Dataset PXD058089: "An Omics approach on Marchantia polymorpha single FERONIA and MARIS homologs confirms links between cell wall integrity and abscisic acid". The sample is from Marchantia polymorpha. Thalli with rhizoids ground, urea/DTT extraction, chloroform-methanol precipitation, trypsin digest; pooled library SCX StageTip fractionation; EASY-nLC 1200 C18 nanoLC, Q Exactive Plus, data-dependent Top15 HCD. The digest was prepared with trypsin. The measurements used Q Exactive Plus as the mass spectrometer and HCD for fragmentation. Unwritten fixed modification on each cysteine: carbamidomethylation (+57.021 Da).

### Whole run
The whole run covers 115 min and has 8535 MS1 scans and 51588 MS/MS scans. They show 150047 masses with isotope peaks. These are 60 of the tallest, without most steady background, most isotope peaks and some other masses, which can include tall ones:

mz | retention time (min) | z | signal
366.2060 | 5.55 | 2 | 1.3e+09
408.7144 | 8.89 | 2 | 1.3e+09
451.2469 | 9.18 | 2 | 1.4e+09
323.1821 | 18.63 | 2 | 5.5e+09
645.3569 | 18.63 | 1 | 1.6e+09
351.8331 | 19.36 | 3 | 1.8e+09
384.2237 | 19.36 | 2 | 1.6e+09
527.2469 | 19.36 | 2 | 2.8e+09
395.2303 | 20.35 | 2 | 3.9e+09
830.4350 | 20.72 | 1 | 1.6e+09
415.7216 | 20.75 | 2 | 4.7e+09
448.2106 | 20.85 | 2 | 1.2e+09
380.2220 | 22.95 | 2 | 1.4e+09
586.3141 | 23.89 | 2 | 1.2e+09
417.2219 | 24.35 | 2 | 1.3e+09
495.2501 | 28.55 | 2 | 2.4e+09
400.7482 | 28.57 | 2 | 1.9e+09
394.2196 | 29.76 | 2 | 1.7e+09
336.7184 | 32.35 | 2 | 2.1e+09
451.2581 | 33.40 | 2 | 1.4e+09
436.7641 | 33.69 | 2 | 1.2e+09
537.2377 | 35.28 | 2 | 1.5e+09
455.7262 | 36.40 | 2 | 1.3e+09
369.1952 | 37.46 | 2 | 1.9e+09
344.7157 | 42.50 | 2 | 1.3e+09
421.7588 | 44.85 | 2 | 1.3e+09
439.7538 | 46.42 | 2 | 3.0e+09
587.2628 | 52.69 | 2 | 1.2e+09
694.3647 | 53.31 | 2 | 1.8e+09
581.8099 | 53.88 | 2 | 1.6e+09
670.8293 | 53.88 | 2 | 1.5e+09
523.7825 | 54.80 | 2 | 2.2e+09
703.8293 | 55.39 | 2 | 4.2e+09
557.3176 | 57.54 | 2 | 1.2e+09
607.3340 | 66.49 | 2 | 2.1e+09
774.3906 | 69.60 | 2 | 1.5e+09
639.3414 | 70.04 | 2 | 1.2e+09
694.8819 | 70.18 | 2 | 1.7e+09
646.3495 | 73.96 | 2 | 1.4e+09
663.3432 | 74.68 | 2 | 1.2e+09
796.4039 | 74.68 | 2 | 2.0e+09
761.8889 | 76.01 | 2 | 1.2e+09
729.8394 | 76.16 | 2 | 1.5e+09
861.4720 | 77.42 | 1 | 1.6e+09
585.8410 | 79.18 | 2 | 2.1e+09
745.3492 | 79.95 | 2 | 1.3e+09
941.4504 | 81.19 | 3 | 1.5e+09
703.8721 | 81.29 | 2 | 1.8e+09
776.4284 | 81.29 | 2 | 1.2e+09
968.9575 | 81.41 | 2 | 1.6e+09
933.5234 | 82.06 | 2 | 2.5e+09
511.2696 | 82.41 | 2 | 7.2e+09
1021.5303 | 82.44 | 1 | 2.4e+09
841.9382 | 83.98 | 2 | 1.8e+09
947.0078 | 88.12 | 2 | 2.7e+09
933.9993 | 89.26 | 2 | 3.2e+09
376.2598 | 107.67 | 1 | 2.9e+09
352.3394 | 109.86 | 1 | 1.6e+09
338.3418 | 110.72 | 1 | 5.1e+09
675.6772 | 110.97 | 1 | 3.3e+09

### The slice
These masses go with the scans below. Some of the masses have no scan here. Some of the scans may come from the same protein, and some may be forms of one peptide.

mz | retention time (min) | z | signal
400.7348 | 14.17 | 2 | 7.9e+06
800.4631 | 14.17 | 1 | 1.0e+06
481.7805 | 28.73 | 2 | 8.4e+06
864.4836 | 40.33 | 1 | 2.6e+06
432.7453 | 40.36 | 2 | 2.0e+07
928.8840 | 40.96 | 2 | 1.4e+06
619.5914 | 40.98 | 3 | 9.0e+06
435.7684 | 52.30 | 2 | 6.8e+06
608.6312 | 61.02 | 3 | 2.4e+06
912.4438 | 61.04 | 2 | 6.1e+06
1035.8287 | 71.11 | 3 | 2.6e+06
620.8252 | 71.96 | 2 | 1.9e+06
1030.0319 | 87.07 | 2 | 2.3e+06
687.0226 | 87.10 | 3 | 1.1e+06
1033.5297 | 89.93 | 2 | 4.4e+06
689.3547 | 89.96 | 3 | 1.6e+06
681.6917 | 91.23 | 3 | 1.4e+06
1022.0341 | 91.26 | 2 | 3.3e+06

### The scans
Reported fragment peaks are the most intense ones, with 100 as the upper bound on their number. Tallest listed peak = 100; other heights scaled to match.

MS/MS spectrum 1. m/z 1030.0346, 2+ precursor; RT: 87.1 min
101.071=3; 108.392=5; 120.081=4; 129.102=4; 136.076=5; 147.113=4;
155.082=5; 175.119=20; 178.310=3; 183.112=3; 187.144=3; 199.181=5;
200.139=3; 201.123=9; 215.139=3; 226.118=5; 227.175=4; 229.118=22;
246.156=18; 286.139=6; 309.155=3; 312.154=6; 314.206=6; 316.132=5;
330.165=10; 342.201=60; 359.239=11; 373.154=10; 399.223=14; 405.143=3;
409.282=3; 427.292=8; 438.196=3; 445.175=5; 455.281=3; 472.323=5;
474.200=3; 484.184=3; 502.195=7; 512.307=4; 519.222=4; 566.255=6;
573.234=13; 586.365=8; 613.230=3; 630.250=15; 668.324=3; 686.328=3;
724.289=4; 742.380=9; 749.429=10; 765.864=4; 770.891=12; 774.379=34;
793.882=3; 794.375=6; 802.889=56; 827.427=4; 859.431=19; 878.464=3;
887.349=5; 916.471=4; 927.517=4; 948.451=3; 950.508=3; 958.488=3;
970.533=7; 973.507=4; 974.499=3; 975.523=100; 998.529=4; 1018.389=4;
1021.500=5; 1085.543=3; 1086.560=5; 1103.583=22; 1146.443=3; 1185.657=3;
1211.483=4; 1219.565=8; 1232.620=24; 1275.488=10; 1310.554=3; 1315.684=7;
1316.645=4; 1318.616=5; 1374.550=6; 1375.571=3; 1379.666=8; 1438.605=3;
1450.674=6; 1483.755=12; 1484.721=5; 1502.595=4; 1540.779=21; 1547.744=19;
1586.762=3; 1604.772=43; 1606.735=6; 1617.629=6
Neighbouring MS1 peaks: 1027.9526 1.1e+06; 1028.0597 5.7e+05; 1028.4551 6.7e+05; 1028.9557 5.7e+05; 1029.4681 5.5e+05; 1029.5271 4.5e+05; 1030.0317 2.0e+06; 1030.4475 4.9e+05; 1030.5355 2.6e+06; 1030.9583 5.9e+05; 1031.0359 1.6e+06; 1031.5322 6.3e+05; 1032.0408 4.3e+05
Interpretation: LDLIGPAM[Oxidation]EQPEYNLLAR (99%)
Peak annotations: y8 = 975.523, b3 = 342.201, y14²⁺ = 802.889, y14 = 1604.772, y13²⁺ = 774.379, y10 = 1232.620, y9 = 1103.583, b2 = 229.118, y14-CH4SO = 1540.779, y1 = 175.119, y15²⁺ = 859.431, y13 = 1547.744, y2 = 246.156, int DLIG = 399.223, int PAM[Oxidation]EQ = 573.234, y14-CH4SO²⁺ = 770.891, y13-CH4SO = 1483.755, y3 = 359.239, int GPAM[Oxidation] = 373.154, y6 = 749.429, y13-CH4SO²⁺ = 742.380, a2 = 201.123, y5 = 586.365, y11 = 1379.666, a4 = 427.292, int M[Oxidation]EQP = 502.195, y14-NH3²⁺ = 794.375, a3 = 314.206, int PAM[Oxidation] = 316.132, int GP = 155.082, int LI-CO = 199.181, int QP = 226.118, y4 = 472.323, immonium Y = 136.076, int PAM[Oxidation]E = 445.175, y9-NH3 = 1086.560, b8 = 827.427, b5 = 512.307, y13-NH3²⁺ = 765.864, int LI = 227.175, b4 = 455.281, y14-H2O²⁺ = 793.882, int M[Oxidation]EQ = 405.143, y7 = 878.464, immonium Q = 101.071, y8-NH3 = 958.488, y14-H2O = 1586.762

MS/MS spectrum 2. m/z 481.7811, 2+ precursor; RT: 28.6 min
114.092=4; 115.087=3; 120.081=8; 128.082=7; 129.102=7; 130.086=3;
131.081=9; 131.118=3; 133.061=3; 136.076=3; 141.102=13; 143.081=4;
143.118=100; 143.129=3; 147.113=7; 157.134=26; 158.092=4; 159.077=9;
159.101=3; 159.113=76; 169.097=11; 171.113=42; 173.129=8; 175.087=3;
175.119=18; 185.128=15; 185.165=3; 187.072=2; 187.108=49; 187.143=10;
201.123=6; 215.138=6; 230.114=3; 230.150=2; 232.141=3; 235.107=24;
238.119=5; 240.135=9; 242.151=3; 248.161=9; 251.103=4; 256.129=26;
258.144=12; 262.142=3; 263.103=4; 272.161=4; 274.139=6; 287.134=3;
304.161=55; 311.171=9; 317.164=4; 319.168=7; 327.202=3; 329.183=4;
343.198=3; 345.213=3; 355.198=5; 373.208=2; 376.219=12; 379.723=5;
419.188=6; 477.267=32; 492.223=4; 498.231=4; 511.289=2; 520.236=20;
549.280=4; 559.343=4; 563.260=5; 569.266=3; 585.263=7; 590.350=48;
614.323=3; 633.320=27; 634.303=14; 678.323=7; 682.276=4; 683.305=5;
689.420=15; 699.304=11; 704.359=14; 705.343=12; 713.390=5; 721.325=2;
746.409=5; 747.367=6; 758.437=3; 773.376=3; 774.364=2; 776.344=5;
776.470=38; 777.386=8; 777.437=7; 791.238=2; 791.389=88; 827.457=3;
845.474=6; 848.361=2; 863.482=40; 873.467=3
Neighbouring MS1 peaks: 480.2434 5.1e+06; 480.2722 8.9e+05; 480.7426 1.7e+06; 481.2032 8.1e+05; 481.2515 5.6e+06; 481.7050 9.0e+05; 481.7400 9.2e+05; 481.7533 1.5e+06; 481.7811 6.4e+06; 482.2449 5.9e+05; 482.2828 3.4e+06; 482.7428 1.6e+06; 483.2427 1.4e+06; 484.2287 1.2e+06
Interpretation: VSSVITGATK (99%)
Peak annotations: a2 = 159.113, b2 = 187.108, y6 = 590.350, y9 = 863.482, y5 = 477.267, b3-H2O = 256.129, y7 = 689.420, y4 = 376.219, b2-H2O = 169.097, y2 = 248.161, y1-H2O = 129.102, y1 = 147.113, b3 = 274.139, y9-H2O = 845.474, y8-H2O²⁺ = 379.723, b4-H2O = 355.198, int ITG = 272.161, y1-NH3 = 130.086, y7²⁺ = 345.213, y8-H2O = 758.437, int ITGA = 343.198, int TGA = 230.114, b4 = 373.208, y2-H2O = 230.150

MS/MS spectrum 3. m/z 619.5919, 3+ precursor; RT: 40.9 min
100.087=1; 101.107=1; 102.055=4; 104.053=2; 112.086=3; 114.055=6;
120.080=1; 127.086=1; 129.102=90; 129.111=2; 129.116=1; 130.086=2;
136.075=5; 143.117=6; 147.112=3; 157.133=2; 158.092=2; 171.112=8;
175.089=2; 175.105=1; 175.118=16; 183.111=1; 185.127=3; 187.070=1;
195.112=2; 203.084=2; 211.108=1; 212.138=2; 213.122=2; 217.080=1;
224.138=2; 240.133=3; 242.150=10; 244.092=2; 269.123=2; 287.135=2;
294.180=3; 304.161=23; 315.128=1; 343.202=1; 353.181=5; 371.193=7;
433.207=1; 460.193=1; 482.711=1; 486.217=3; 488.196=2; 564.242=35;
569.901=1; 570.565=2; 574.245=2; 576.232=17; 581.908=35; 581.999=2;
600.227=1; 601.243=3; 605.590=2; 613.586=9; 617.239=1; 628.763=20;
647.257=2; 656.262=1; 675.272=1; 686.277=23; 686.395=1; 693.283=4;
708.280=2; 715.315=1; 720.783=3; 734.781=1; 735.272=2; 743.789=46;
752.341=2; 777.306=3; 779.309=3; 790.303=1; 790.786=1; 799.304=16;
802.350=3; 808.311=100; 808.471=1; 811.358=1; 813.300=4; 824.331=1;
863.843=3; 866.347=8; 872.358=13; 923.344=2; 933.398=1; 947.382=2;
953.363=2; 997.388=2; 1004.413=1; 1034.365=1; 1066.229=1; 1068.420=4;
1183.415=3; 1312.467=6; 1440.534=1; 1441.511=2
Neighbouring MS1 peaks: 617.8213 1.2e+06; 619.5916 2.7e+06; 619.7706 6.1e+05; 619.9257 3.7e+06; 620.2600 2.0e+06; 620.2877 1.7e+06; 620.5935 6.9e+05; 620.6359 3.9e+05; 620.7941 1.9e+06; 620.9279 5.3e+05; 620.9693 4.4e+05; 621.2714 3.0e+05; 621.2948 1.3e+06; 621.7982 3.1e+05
Interpretation: [Acetyl]-AKEDDEYRDEMEER (99%)
Peak annotations: y6 = 808.311, y11²⁺ = 743.789, y4 = 564.242, y13³⁺ = 581.908, y2 = 304.161, y10²⁺ = 686.277, y9²⁺ = 628.763, y1 = 175.118, y12-H2O²⁺ = 799.304, y13²⁺ = 872.358, b2 = 242.150, precursor-H2O³⁺ = 613.586, b3 = 371.193, b1 = 114.055, b3-H2O = 353.181, immonium Y = 136.075, y5 = 693.283, immonium E = 102.055, b4 = 486.217, b5 = 601.243, b12²⁺ = 777.306, y13-NH3²⁺ = 863.843, immonium R-NH3 = 112.086, y11-NH3²⁺ = 735.272, b2-H2O = 224.138, y1-NH3 = 158.092, y2-NH3 = 287.135, int KEDD = 488.196, b10²⁺ = 647.257, y7-NH3 = 947.382, immonium M = 104.053, y3 = 433.207, y6-H2O = 790.303, immonium K = 101.107, y5-H2O = 675.272, y11-H2O²⁺ = 734.781, y7²⁺ = 482.711

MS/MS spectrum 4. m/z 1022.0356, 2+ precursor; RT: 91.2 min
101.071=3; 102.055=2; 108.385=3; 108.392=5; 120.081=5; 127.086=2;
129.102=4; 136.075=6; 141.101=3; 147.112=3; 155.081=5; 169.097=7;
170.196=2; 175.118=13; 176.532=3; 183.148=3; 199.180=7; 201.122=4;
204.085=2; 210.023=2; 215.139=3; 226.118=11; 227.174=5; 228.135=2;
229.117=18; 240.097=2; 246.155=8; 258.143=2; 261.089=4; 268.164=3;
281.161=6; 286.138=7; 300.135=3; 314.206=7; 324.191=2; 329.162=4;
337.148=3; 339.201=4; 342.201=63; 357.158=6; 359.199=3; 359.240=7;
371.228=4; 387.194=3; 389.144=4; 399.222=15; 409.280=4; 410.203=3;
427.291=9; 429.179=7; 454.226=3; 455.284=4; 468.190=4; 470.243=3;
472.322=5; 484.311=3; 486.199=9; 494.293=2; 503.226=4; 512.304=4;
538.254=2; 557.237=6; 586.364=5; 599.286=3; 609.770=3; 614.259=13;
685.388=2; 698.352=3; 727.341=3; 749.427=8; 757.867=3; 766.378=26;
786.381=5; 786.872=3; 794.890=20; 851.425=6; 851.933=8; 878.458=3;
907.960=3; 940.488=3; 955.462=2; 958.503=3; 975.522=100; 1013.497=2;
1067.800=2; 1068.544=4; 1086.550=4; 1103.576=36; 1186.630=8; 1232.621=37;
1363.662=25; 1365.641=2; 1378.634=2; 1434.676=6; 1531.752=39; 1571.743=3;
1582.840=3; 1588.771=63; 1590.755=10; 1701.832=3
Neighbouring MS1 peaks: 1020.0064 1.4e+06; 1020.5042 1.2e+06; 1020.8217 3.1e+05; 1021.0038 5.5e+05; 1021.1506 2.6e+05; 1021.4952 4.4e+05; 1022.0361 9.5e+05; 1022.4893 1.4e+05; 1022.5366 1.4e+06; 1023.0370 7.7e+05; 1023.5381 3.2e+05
Compared with scan 1, this peptide measures about 16.00 Da lighter. Recurring here: scan 1's y2, y3, y4, y5, y6, y8, y9 and y10. Shifted by that mass, divided by the ion's charge: that scan's y11 to 1363.662, y13 to 1531.752, y13²⁺ to 766.378, y14 to 1588.771, y14²⁺ to 794.890.
Interpretation: LDLIGPAMEQPEYNLLAR (99%)
Peak annotations: y8 = 975.522, b3 = 342.201, y14 = 1588.771, y13 = 1531.752, y10 = 1232.621, y9 = 1103.576, y13²⁺ = 766.378, y11 = 1363.662, y14²⁺ = 794.890, b2 = 229.117, int DLIG = 399.222, y1 = 175.118, int QP = 226.118, int MEQP = 486.199, a4 = 427.291, y6 = 749.427, y2 = 246.155, y15²⁺ M+1 = 851.933, int PA = 169.097, y3 = 359.240, a3 = 314.206, int PAME = 429.179, int LI-CO = 199.180, immonium Y = 136.075, int GPAM = 357.158, int PAMEQ = 557.237, y15²⁺ = 851.425, y5 = 586.364, y14-NH3²⁺ = 786.381, int LI = 227.174, int GP = 155.081, y4 = 472.322, b10 = 1068.544, int MEQ = 389.144, b5 = 512.304, int ME = 261.089, y9-NH3 = 1086.550, a2 = 201.122, b4 = 455.284, int IGPA = 339.201, b14 = 1571.743, a5 = 484.311, int PAM = 300.135, int IGP = 268.164, y13-NH3²⁺ = 757.867, immonium Q = 101.071, int PA-CO = 141.101, y8-NH3 = 958.503, int GP-CO = 127.086, int NL = 228.135, b5-H2O = 494.293, b3-H2O = 324.191, immonium E = 102.055

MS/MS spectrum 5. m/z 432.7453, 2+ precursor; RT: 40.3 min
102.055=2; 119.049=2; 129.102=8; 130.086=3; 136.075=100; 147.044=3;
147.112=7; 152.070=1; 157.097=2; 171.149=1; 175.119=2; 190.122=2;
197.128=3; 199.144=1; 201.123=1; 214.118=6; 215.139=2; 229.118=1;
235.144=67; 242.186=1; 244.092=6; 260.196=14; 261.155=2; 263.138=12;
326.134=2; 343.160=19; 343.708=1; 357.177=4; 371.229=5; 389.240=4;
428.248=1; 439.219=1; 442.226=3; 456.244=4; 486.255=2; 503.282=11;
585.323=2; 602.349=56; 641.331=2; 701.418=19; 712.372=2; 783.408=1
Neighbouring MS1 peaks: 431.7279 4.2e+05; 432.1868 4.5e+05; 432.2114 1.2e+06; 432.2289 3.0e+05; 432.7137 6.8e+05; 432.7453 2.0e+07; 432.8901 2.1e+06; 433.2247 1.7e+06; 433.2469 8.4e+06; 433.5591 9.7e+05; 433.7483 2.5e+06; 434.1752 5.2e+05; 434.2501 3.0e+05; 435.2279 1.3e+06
Interpretation: YVVNELK (99%)
Peak annotations: immonium Y = 136.075, a2 = 235.144, y5 = 602.349, int VNE = 343.160, y6 = 701.418, y2 = 260.196, b2 = 263.138, y4 = 503.282, y1-H2O = 129.102, y1 = 147.112, int NE = 244.092, int VN = 214.118, y3-H2O = 371.229, int NEL = 357.177, int VNEL = 456.244, y3 = 389.240, int VVNE = 442.226, y1-NH3 = 130.086, y4-NH3 = 486.255, y5-NH3 = 585.323, immonium E = 102.055, y2-H2O = 242.186, int VV = 199.144, int VV-CO = 171.149

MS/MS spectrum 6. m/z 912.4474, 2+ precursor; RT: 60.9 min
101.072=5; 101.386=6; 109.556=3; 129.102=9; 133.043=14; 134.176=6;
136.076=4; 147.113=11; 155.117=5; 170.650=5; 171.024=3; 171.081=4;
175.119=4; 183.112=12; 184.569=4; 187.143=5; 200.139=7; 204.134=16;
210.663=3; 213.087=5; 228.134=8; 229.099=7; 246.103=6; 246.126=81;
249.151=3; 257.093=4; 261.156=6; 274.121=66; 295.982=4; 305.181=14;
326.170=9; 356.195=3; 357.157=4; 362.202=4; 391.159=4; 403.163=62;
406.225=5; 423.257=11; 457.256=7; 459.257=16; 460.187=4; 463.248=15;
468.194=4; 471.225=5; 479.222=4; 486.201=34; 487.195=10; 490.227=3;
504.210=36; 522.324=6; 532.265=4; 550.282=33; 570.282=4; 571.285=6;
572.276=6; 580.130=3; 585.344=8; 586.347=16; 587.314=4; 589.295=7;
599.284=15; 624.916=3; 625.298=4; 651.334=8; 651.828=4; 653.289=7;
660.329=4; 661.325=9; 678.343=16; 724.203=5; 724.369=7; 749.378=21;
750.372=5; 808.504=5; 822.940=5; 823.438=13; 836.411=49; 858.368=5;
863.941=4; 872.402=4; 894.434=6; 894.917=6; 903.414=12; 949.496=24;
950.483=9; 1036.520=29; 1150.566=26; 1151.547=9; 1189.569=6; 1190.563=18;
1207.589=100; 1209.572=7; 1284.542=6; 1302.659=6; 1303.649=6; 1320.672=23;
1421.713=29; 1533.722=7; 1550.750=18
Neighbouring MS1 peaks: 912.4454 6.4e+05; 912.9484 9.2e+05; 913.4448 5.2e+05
Interpretation: CLETLGNSLSAQSGTTGK (99%)
Peak annotations: y13 = 1207.589, a2 = 246.126, b2 = 274.121, b3 = 403.163, y9 = 836.411, b4 = 504.210, b4-H2O = 486.201, y6 = 550.282, y15 = 1421.713, y11 = 1036.520, y12 = 1150.566, y10 = 949.496, y14 = 1320.672, y8 = 749.378, y16 = 1550.750, y13-NH3 = 1190.563, y7 = 678.343, y2 = 204.134, b5-H2O = 599.284, y5 = 463.248, y3 = 305.181, a1 = 133.043, y1 = 147.113, y1-H2O = 129.102, y16-NH3 = 1533.722, y14-NH3 = 1303.649, y14-H2O = 1302.659, y13-H2O = 1189.569, immonium Q = 101.072, b8-NH3 = 858.368, y4 = 406.225, y7-H2O = 660.329, y14-H2O²⁺ = 651.828, y6-H2O = 532.265

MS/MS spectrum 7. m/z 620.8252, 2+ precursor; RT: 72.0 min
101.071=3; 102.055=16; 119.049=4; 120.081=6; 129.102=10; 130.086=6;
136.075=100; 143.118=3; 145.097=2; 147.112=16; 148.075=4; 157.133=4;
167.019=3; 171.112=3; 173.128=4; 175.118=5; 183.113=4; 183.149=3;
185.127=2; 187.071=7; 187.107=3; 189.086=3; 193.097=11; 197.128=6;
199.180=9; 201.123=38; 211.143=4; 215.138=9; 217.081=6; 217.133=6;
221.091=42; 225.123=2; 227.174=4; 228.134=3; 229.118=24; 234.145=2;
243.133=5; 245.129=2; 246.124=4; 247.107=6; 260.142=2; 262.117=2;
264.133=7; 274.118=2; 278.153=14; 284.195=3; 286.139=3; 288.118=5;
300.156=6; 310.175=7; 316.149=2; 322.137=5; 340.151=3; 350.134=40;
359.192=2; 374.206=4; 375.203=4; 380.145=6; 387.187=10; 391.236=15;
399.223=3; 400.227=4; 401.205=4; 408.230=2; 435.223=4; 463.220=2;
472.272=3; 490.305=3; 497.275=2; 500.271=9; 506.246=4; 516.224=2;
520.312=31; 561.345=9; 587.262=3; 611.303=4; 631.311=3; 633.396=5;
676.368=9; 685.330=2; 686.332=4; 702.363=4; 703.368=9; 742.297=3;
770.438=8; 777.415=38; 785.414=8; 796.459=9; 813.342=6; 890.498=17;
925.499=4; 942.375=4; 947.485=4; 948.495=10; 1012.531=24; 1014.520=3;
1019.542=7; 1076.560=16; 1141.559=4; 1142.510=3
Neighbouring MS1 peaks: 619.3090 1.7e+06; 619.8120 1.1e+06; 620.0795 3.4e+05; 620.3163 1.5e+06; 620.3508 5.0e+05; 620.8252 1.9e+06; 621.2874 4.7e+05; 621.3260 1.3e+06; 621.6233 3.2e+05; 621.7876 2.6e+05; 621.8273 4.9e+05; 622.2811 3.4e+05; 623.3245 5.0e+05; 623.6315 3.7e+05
Interpretation: VESEYLPLYK (98%)
Peak annotations: immonium Y = 136.075, a2 = 201.123, y4 = 520.312, y8 = 1012.531, b2 = 229.118, y1 = 147.112, immonium E = 102.055, y1-H2O = 129.102, y6 = 796.459, y2 = 310.175, y1-NH3 = 130.086, int SEY = 380.145, y5 = 633.396, y7 = 925.499, int YLP = 374.206, b3 = 316.149
Likely also present: YGEITDAVIMK, charge 2, m/z 620.32; its peaks: b2 = 221.091, y2 = 278.153, b3 = 350.134, y3 = 391.236, b4 = 463.220, y4 = 490.305, y5 = 561.345, y6 = 676.368, y7 = 777.415, y8 = 890.498, y9 = 1019.542, y10 = 1076.560

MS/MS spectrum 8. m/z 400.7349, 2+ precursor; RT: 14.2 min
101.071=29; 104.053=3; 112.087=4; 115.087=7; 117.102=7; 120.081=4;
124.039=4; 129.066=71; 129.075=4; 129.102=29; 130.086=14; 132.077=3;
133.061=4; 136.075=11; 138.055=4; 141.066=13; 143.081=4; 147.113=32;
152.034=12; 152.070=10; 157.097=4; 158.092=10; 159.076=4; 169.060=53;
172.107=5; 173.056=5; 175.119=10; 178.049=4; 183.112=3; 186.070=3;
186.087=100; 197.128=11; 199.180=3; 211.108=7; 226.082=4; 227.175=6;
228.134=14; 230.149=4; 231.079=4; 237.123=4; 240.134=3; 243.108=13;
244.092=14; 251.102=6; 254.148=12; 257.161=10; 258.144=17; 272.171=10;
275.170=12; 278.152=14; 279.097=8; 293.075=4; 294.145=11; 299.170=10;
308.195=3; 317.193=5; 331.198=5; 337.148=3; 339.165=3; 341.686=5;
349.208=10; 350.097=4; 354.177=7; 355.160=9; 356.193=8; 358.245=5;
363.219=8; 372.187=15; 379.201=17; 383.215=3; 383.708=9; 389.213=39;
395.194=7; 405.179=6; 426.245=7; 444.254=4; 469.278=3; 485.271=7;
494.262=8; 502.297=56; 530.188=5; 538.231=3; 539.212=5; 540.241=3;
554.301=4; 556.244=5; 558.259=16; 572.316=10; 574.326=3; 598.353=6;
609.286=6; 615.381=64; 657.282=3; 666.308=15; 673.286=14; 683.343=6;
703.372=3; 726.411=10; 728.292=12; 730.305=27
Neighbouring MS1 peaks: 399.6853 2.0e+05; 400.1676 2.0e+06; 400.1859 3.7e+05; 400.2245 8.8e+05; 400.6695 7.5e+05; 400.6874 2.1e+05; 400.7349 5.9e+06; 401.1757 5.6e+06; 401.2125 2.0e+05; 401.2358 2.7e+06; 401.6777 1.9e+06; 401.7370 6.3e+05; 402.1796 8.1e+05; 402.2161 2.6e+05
Interpretation: GQILNQK (99%)
Peak annotations: b2 = 186.087, y5 = 615.381, y4 = 502.297, b2-NH3 = 169.060, y3 = 389.213, y1 = 147.113, y1-H2O = 129.102, immonium Q = 101.071, y2-NH3 = 258.144, y3-NH3 = 372.187, y1-NH3 = 130.086, y2 = 275.170, y6-NH3 = 726.411, a2 = 158.092, y2-H2O = 257.161, b3 = 299.170, int LNQ = 356.193, y4-NH3 = 485.271, y5-NH3 = 598.353, y5²⁺ = 308.195, int QILN = 469.278
Likely also present: AGDYTM[Oxidation]K, charge 2, m/z 401.18; its peaks: b2 = 129.066, b3 = 244.092, y2 = 294.145, y3 = 395.194, y4 = 558.259, y5 = 673.286, y6 = 730.305

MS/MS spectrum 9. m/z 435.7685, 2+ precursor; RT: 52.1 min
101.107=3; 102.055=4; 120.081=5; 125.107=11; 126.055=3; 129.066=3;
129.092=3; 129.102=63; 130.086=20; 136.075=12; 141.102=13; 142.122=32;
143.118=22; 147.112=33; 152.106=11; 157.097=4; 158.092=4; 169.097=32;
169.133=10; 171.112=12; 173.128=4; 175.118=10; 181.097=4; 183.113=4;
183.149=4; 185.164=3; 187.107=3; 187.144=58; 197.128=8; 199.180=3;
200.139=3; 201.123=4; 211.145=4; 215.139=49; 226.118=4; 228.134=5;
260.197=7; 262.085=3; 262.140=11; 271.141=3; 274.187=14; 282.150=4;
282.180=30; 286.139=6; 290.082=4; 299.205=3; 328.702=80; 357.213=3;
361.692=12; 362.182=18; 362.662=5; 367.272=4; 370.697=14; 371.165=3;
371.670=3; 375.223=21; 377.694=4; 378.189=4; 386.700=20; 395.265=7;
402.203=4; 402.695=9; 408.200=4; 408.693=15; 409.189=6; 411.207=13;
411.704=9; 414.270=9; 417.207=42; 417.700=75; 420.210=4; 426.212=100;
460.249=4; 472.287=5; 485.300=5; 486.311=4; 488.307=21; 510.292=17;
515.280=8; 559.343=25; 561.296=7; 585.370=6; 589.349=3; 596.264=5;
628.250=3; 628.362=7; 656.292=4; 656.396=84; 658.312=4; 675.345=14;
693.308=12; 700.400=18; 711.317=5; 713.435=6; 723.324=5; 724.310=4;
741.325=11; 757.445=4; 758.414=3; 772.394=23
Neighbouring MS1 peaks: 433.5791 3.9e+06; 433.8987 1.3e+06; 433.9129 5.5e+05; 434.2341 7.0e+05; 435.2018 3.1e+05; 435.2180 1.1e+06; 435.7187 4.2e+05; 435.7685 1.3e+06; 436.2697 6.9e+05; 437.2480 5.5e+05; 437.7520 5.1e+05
Interpretation: LTPAILDK (99%)
Peak annotations: y6 = 656.396, y6²⁺ = 328.702, y1-H2O = 129.102, a2 = 187.144, b2 = 215.139, y1 = 147.112, int PAI = 282.180, y5 = 559.343, y3 = 375.223, y4 = 488.307, y1-NH3 = 130.086, int PAILD = 510.292, y2 = 262.140, b2-H2O = 197.128, int PAIL = 395.265, y7 = 757.445, immonium K = 101.107, y3-H2O = 357.213

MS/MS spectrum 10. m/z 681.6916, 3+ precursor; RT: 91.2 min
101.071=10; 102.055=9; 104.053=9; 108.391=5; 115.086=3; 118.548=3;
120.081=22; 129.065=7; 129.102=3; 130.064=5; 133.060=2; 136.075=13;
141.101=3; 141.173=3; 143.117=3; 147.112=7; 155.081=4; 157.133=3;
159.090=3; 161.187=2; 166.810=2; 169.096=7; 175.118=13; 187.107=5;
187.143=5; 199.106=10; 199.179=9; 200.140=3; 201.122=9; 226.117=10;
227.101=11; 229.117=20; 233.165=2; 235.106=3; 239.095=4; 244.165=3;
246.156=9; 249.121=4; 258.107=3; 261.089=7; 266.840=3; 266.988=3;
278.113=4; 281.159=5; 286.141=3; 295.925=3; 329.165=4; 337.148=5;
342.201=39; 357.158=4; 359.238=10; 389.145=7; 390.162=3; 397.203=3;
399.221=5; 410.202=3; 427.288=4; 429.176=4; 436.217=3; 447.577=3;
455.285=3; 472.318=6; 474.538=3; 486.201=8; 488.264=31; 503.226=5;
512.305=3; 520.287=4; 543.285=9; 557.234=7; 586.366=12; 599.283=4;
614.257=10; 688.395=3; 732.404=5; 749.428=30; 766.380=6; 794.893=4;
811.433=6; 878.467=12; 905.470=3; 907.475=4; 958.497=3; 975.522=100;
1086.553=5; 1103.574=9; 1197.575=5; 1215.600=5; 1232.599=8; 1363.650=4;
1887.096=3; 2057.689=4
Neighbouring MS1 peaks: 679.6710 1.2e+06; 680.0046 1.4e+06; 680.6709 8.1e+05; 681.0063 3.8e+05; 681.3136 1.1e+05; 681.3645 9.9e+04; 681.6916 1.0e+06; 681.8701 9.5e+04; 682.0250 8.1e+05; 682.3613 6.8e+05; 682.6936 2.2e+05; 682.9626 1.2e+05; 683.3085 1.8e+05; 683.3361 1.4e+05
Same neutral mass as scan 4, at another charge and at about the same time. Shared peaks include that scan's y4, y5, y6, y8, y9, y11, y13²⁺ and y14²⁺.
Interpretation: LDLIGPAMEQPEYNLLAR (99%)
Peak annotations: y8 = 975.522, b3 = 342.201, y8²⁺ = 488.264, y6 = 749.428, b2 = 229.117, immonium Y = 136.075, y1 = 175.118, y7 = 878.467, y5 = 586.366, int PE = 227.101, immonium Q = 101.071, int PE-CO = 199.106, int QP = 226.117, y3 = 359.238, y9 = 1103.574, immonium M = 104.053, immonium E = 102.055, a2 = 201.122, y9-H2O²⁺ = 543.285, y2 = 246.156, int MEQP = 486.201, int PAMEQ = 557.234, int MEQ = 389.145, int PA = 169.096, int ME = 261.089, y13²⁺ = 766.380, y4 = 472.318, b8 = 811.433, y9-NH3 = 1086.553, int DLIG = 399.221, y6-NH3 = 732.404, y10-NH3 = 1215.600, int GPAM = 357.158, int YN = 278.113, int PAME = 429.176, int GP = 155.081, a4 = 427.288, y11 = 1363.650, y14²⁺ = 794.893, int PA-CO = 141.101, b4 = 455.285, int EQ = 258.107, y8-NH3 = 958.497, b5 = 512.305, int PEY = 390.162

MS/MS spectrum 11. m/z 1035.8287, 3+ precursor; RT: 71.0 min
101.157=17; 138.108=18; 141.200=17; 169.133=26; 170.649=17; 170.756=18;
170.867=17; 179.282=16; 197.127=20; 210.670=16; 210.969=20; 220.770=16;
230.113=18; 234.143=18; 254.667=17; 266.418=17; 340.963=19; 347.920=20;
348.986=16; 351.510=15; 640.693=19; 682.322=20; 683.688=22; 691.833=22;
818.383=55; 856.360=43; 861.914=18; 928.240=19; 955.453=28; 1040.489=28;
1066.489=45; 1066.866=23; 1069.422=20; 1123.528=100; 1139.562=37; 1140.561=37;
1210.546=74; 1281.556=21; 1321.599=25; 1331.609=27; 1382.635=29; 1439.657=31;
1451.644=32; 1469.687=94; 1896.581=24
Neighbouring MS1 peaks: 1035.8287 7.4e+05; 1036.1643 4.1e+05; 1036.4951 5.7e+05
Interpretation: AADSVPREDVVNESPVTQSGPISSTTDMSK picked at isotope +1 (90%)
Peak annotations: y11 = 1123.528, b14 = 1469.687, y12 = 1210.546, y16²⁺ = 818.383, y10 = 1066.489, y8 = 856.360, b11 M+1 = 1140.561, b11 = 1139.562, b14-H2O = 1451.644, y14 = 1439.657, b13 = 1382.635, b10 = 1040.489, int VP-CO = 169.133, y13-NH3 = 1321.599, b13²⁺ = 691.833, int VP = 197.127, y2 = 234.143, a3 = 230.113, y17²⁺ = 861.914

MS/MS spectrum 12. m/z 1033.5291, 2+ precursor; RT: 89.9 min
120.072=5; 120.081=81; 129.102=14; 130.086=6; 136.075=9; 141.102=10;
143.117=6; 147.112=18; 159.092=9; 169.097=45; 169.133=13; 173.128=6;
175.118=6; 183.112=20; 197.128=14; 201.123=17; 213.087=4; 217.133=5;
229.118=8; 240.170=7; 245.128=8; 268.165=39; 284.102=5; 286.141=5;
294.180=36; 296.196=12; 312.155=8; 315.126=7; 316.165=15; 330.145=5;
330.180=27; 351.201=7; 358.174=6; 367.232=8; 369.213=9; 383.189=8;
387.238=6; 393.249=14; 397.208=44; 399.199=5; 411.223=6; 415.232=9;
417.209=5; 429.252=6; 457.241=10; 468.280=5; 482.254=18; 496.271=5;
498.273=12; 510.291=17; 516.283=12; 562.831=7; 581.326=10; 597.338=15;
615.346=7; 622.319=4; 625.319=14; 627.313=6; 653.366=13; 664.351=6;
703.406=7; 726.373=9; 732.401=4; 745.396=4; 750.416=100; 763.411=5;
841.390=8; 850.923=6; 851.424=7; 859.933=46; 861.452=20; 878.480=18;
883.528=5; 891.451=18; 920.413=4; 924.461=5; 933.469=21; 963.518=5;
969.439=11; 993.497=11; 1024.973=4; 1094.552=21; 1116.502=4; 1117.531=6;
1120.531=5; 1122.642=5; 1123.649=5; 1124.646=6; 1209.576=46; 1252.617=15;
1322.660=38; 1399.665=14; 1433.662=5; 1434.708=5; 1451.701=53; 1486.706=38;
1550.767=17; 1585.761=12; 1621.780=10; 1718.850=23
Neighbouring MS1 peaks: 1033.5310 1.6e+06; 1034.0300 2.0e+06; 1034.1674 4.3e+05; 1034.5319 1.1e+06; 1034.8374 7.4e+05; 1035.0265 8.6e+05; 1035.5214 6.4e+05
Interpretation: VTFPAVEIDTDQPPYVFK (99%)
Peak annotations: y6 = 750.416, immonium F = 120.081, y12 = 1451.701, y10 = 1209.576, y15²⁺ = 859.933, int PA = 169.097, int PAVE = 397.208, int PAV = 268.165, y11 = 1322.660, y2 = 294.180, b3-H2O = 330.180, y15 = 1718.850, y9 = 1094.552, y16²⁺ = 933.469, b2-H2O = 183.112, y7-NH3 = 861.452, y7 = 878.480, y1 = 147.112, int PAVEI = 510.291, y13 = 1550.767, b2 = 201.123, int FPA = 316.165, b6-H2O = 597.338, int PAVEID = 625.319, y1-H2O = 129.102, y3 = 393.249, y5 = 653.366, b5 = 516.283, b5-H2O = 498.273, y8 = 993.497, int PPYV = 457.241, int PA-CO = 141.102, int FPAV = 415.232, b7-H2O = 726.373, immonium Y = 136.075, int FP = 245.128, int VE = 229.118, b6 = 615.346, y15-NH3²⁺ = 851.424, y1-NH3 = 130.086, int PPY = 358.174, a2 = 173.128, y15-H2O²⁺ = 850.923, y16-H2O²⁺ = 924.461, int FP-CO = 217.133, int TFPA = 417.209

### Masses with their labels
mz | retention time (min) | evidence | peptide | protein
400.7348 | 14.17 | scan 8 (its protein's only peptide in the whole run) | GQILNQK | Methyltransferase (A0A176WLD1) (rests on one peptide)
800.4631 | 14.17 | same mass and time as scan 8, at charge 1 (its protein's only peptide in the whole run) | GQILNQK | Methyltransferase (A0A176WLD1) (rests on one peptide)
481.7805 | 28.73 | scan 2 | VSSVITGATK | Probable voltage-gated potassium channel subunit beta (A0A176VXZ8)
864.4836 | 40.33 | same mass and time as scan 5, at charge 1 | YVVNELK | Glycosyltransferase (A0A176WIL1)
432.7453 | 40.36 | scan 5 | YVVNELK | Glycosyltransferase (A0A176WIL1)
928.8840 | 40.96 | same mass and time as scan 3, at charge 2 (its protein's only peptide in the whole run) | [Acetyl]-AKEDDEYRDEMEER | Histone-binding protein RBBP4-like N-terminal domain-containing protein (A0A176VP51) (rests on one peptide)
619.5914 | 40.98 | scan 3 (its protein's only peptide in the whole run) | [Acetyl]-AKEDDEYRDEMEER | Histone-binding protein RBBP4-like N-terminal domain-containing protein (A0A176VP51) (rests on one peptide)
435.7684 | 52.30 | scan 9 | LTPAILDK | Probable voltage-gated potassium channel subunit beta (A0A176VXZ8)
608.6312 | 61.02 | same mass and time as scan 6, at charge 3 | CLETLGNSLSAQSGTTGK | Glycosyltransferase (A0A176WIL1)
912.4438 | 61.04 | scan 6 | CLETLGNSLSAQSGTTGK | Glycosyltransferase (A0A176WIL1)
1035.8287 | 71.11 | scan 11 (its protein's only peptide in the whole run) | AADSVPREDVVNESPVTQSGPISSTTDMSK picked at isotope +1 | Cyclic nucleotide-binding domain-containing protein (A0AAF6AK29) (rests on one peptide)
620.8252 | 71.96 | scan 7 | VESEYLPLYK | Probable voltage-gated potassium channel subunit beta (A0A176VXZ8)
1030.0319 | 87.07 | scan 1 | LDLIGPAM[Oxidation]EQPEYNLLAR | Probable voltage-gated potassium channel subunit beta (A0A176VXZ8)
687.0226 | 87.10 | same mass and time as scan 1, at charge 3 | LDLIGPAM[Oxidation]EQPEYNLLAR | Probable voltage-gated potassium channel subunit beta (A0A176VXZ8)
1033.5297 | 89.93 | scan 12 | VTFPAVEIDTDQPPYVFK | Ubiquitin carboxyl-terminal hydrolase (A0A176VKY2)
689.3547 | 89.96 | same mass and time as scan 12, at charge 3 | VTFPAVEIDTDQPPYVFK | Ubiquitin carboxyl-terminal hydrolase (A0A176VKY2)
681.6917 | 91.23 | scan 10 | LDLIGPAMEQPEYNLLAR | Probable voltage-gated potassium channel subunit beta (A0A176VXZ8)
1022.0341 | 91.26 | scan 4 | LDLIGPAMEQPEYNLLAR | Probable voltage-gated potassium channel subunit beta (A0A176VXZ8)

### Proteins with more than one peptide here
- Scans 1, 2, 4, 7, 9 and 10: 4 peptides of Probable voltage-gated potassium channel subunit beta (AXG93_4102s1030, A0A176VXZ8). These scans cover residues 171-188, 191-200, 281-290 and 307-314 of its 330 residues.
- Scans 5 and 6: 2 peptides of Glycosyltransferase (AXG93_673s1340, A0A176WIL1). These scans cover residues 239-256 and 422-428 of its 513 residues.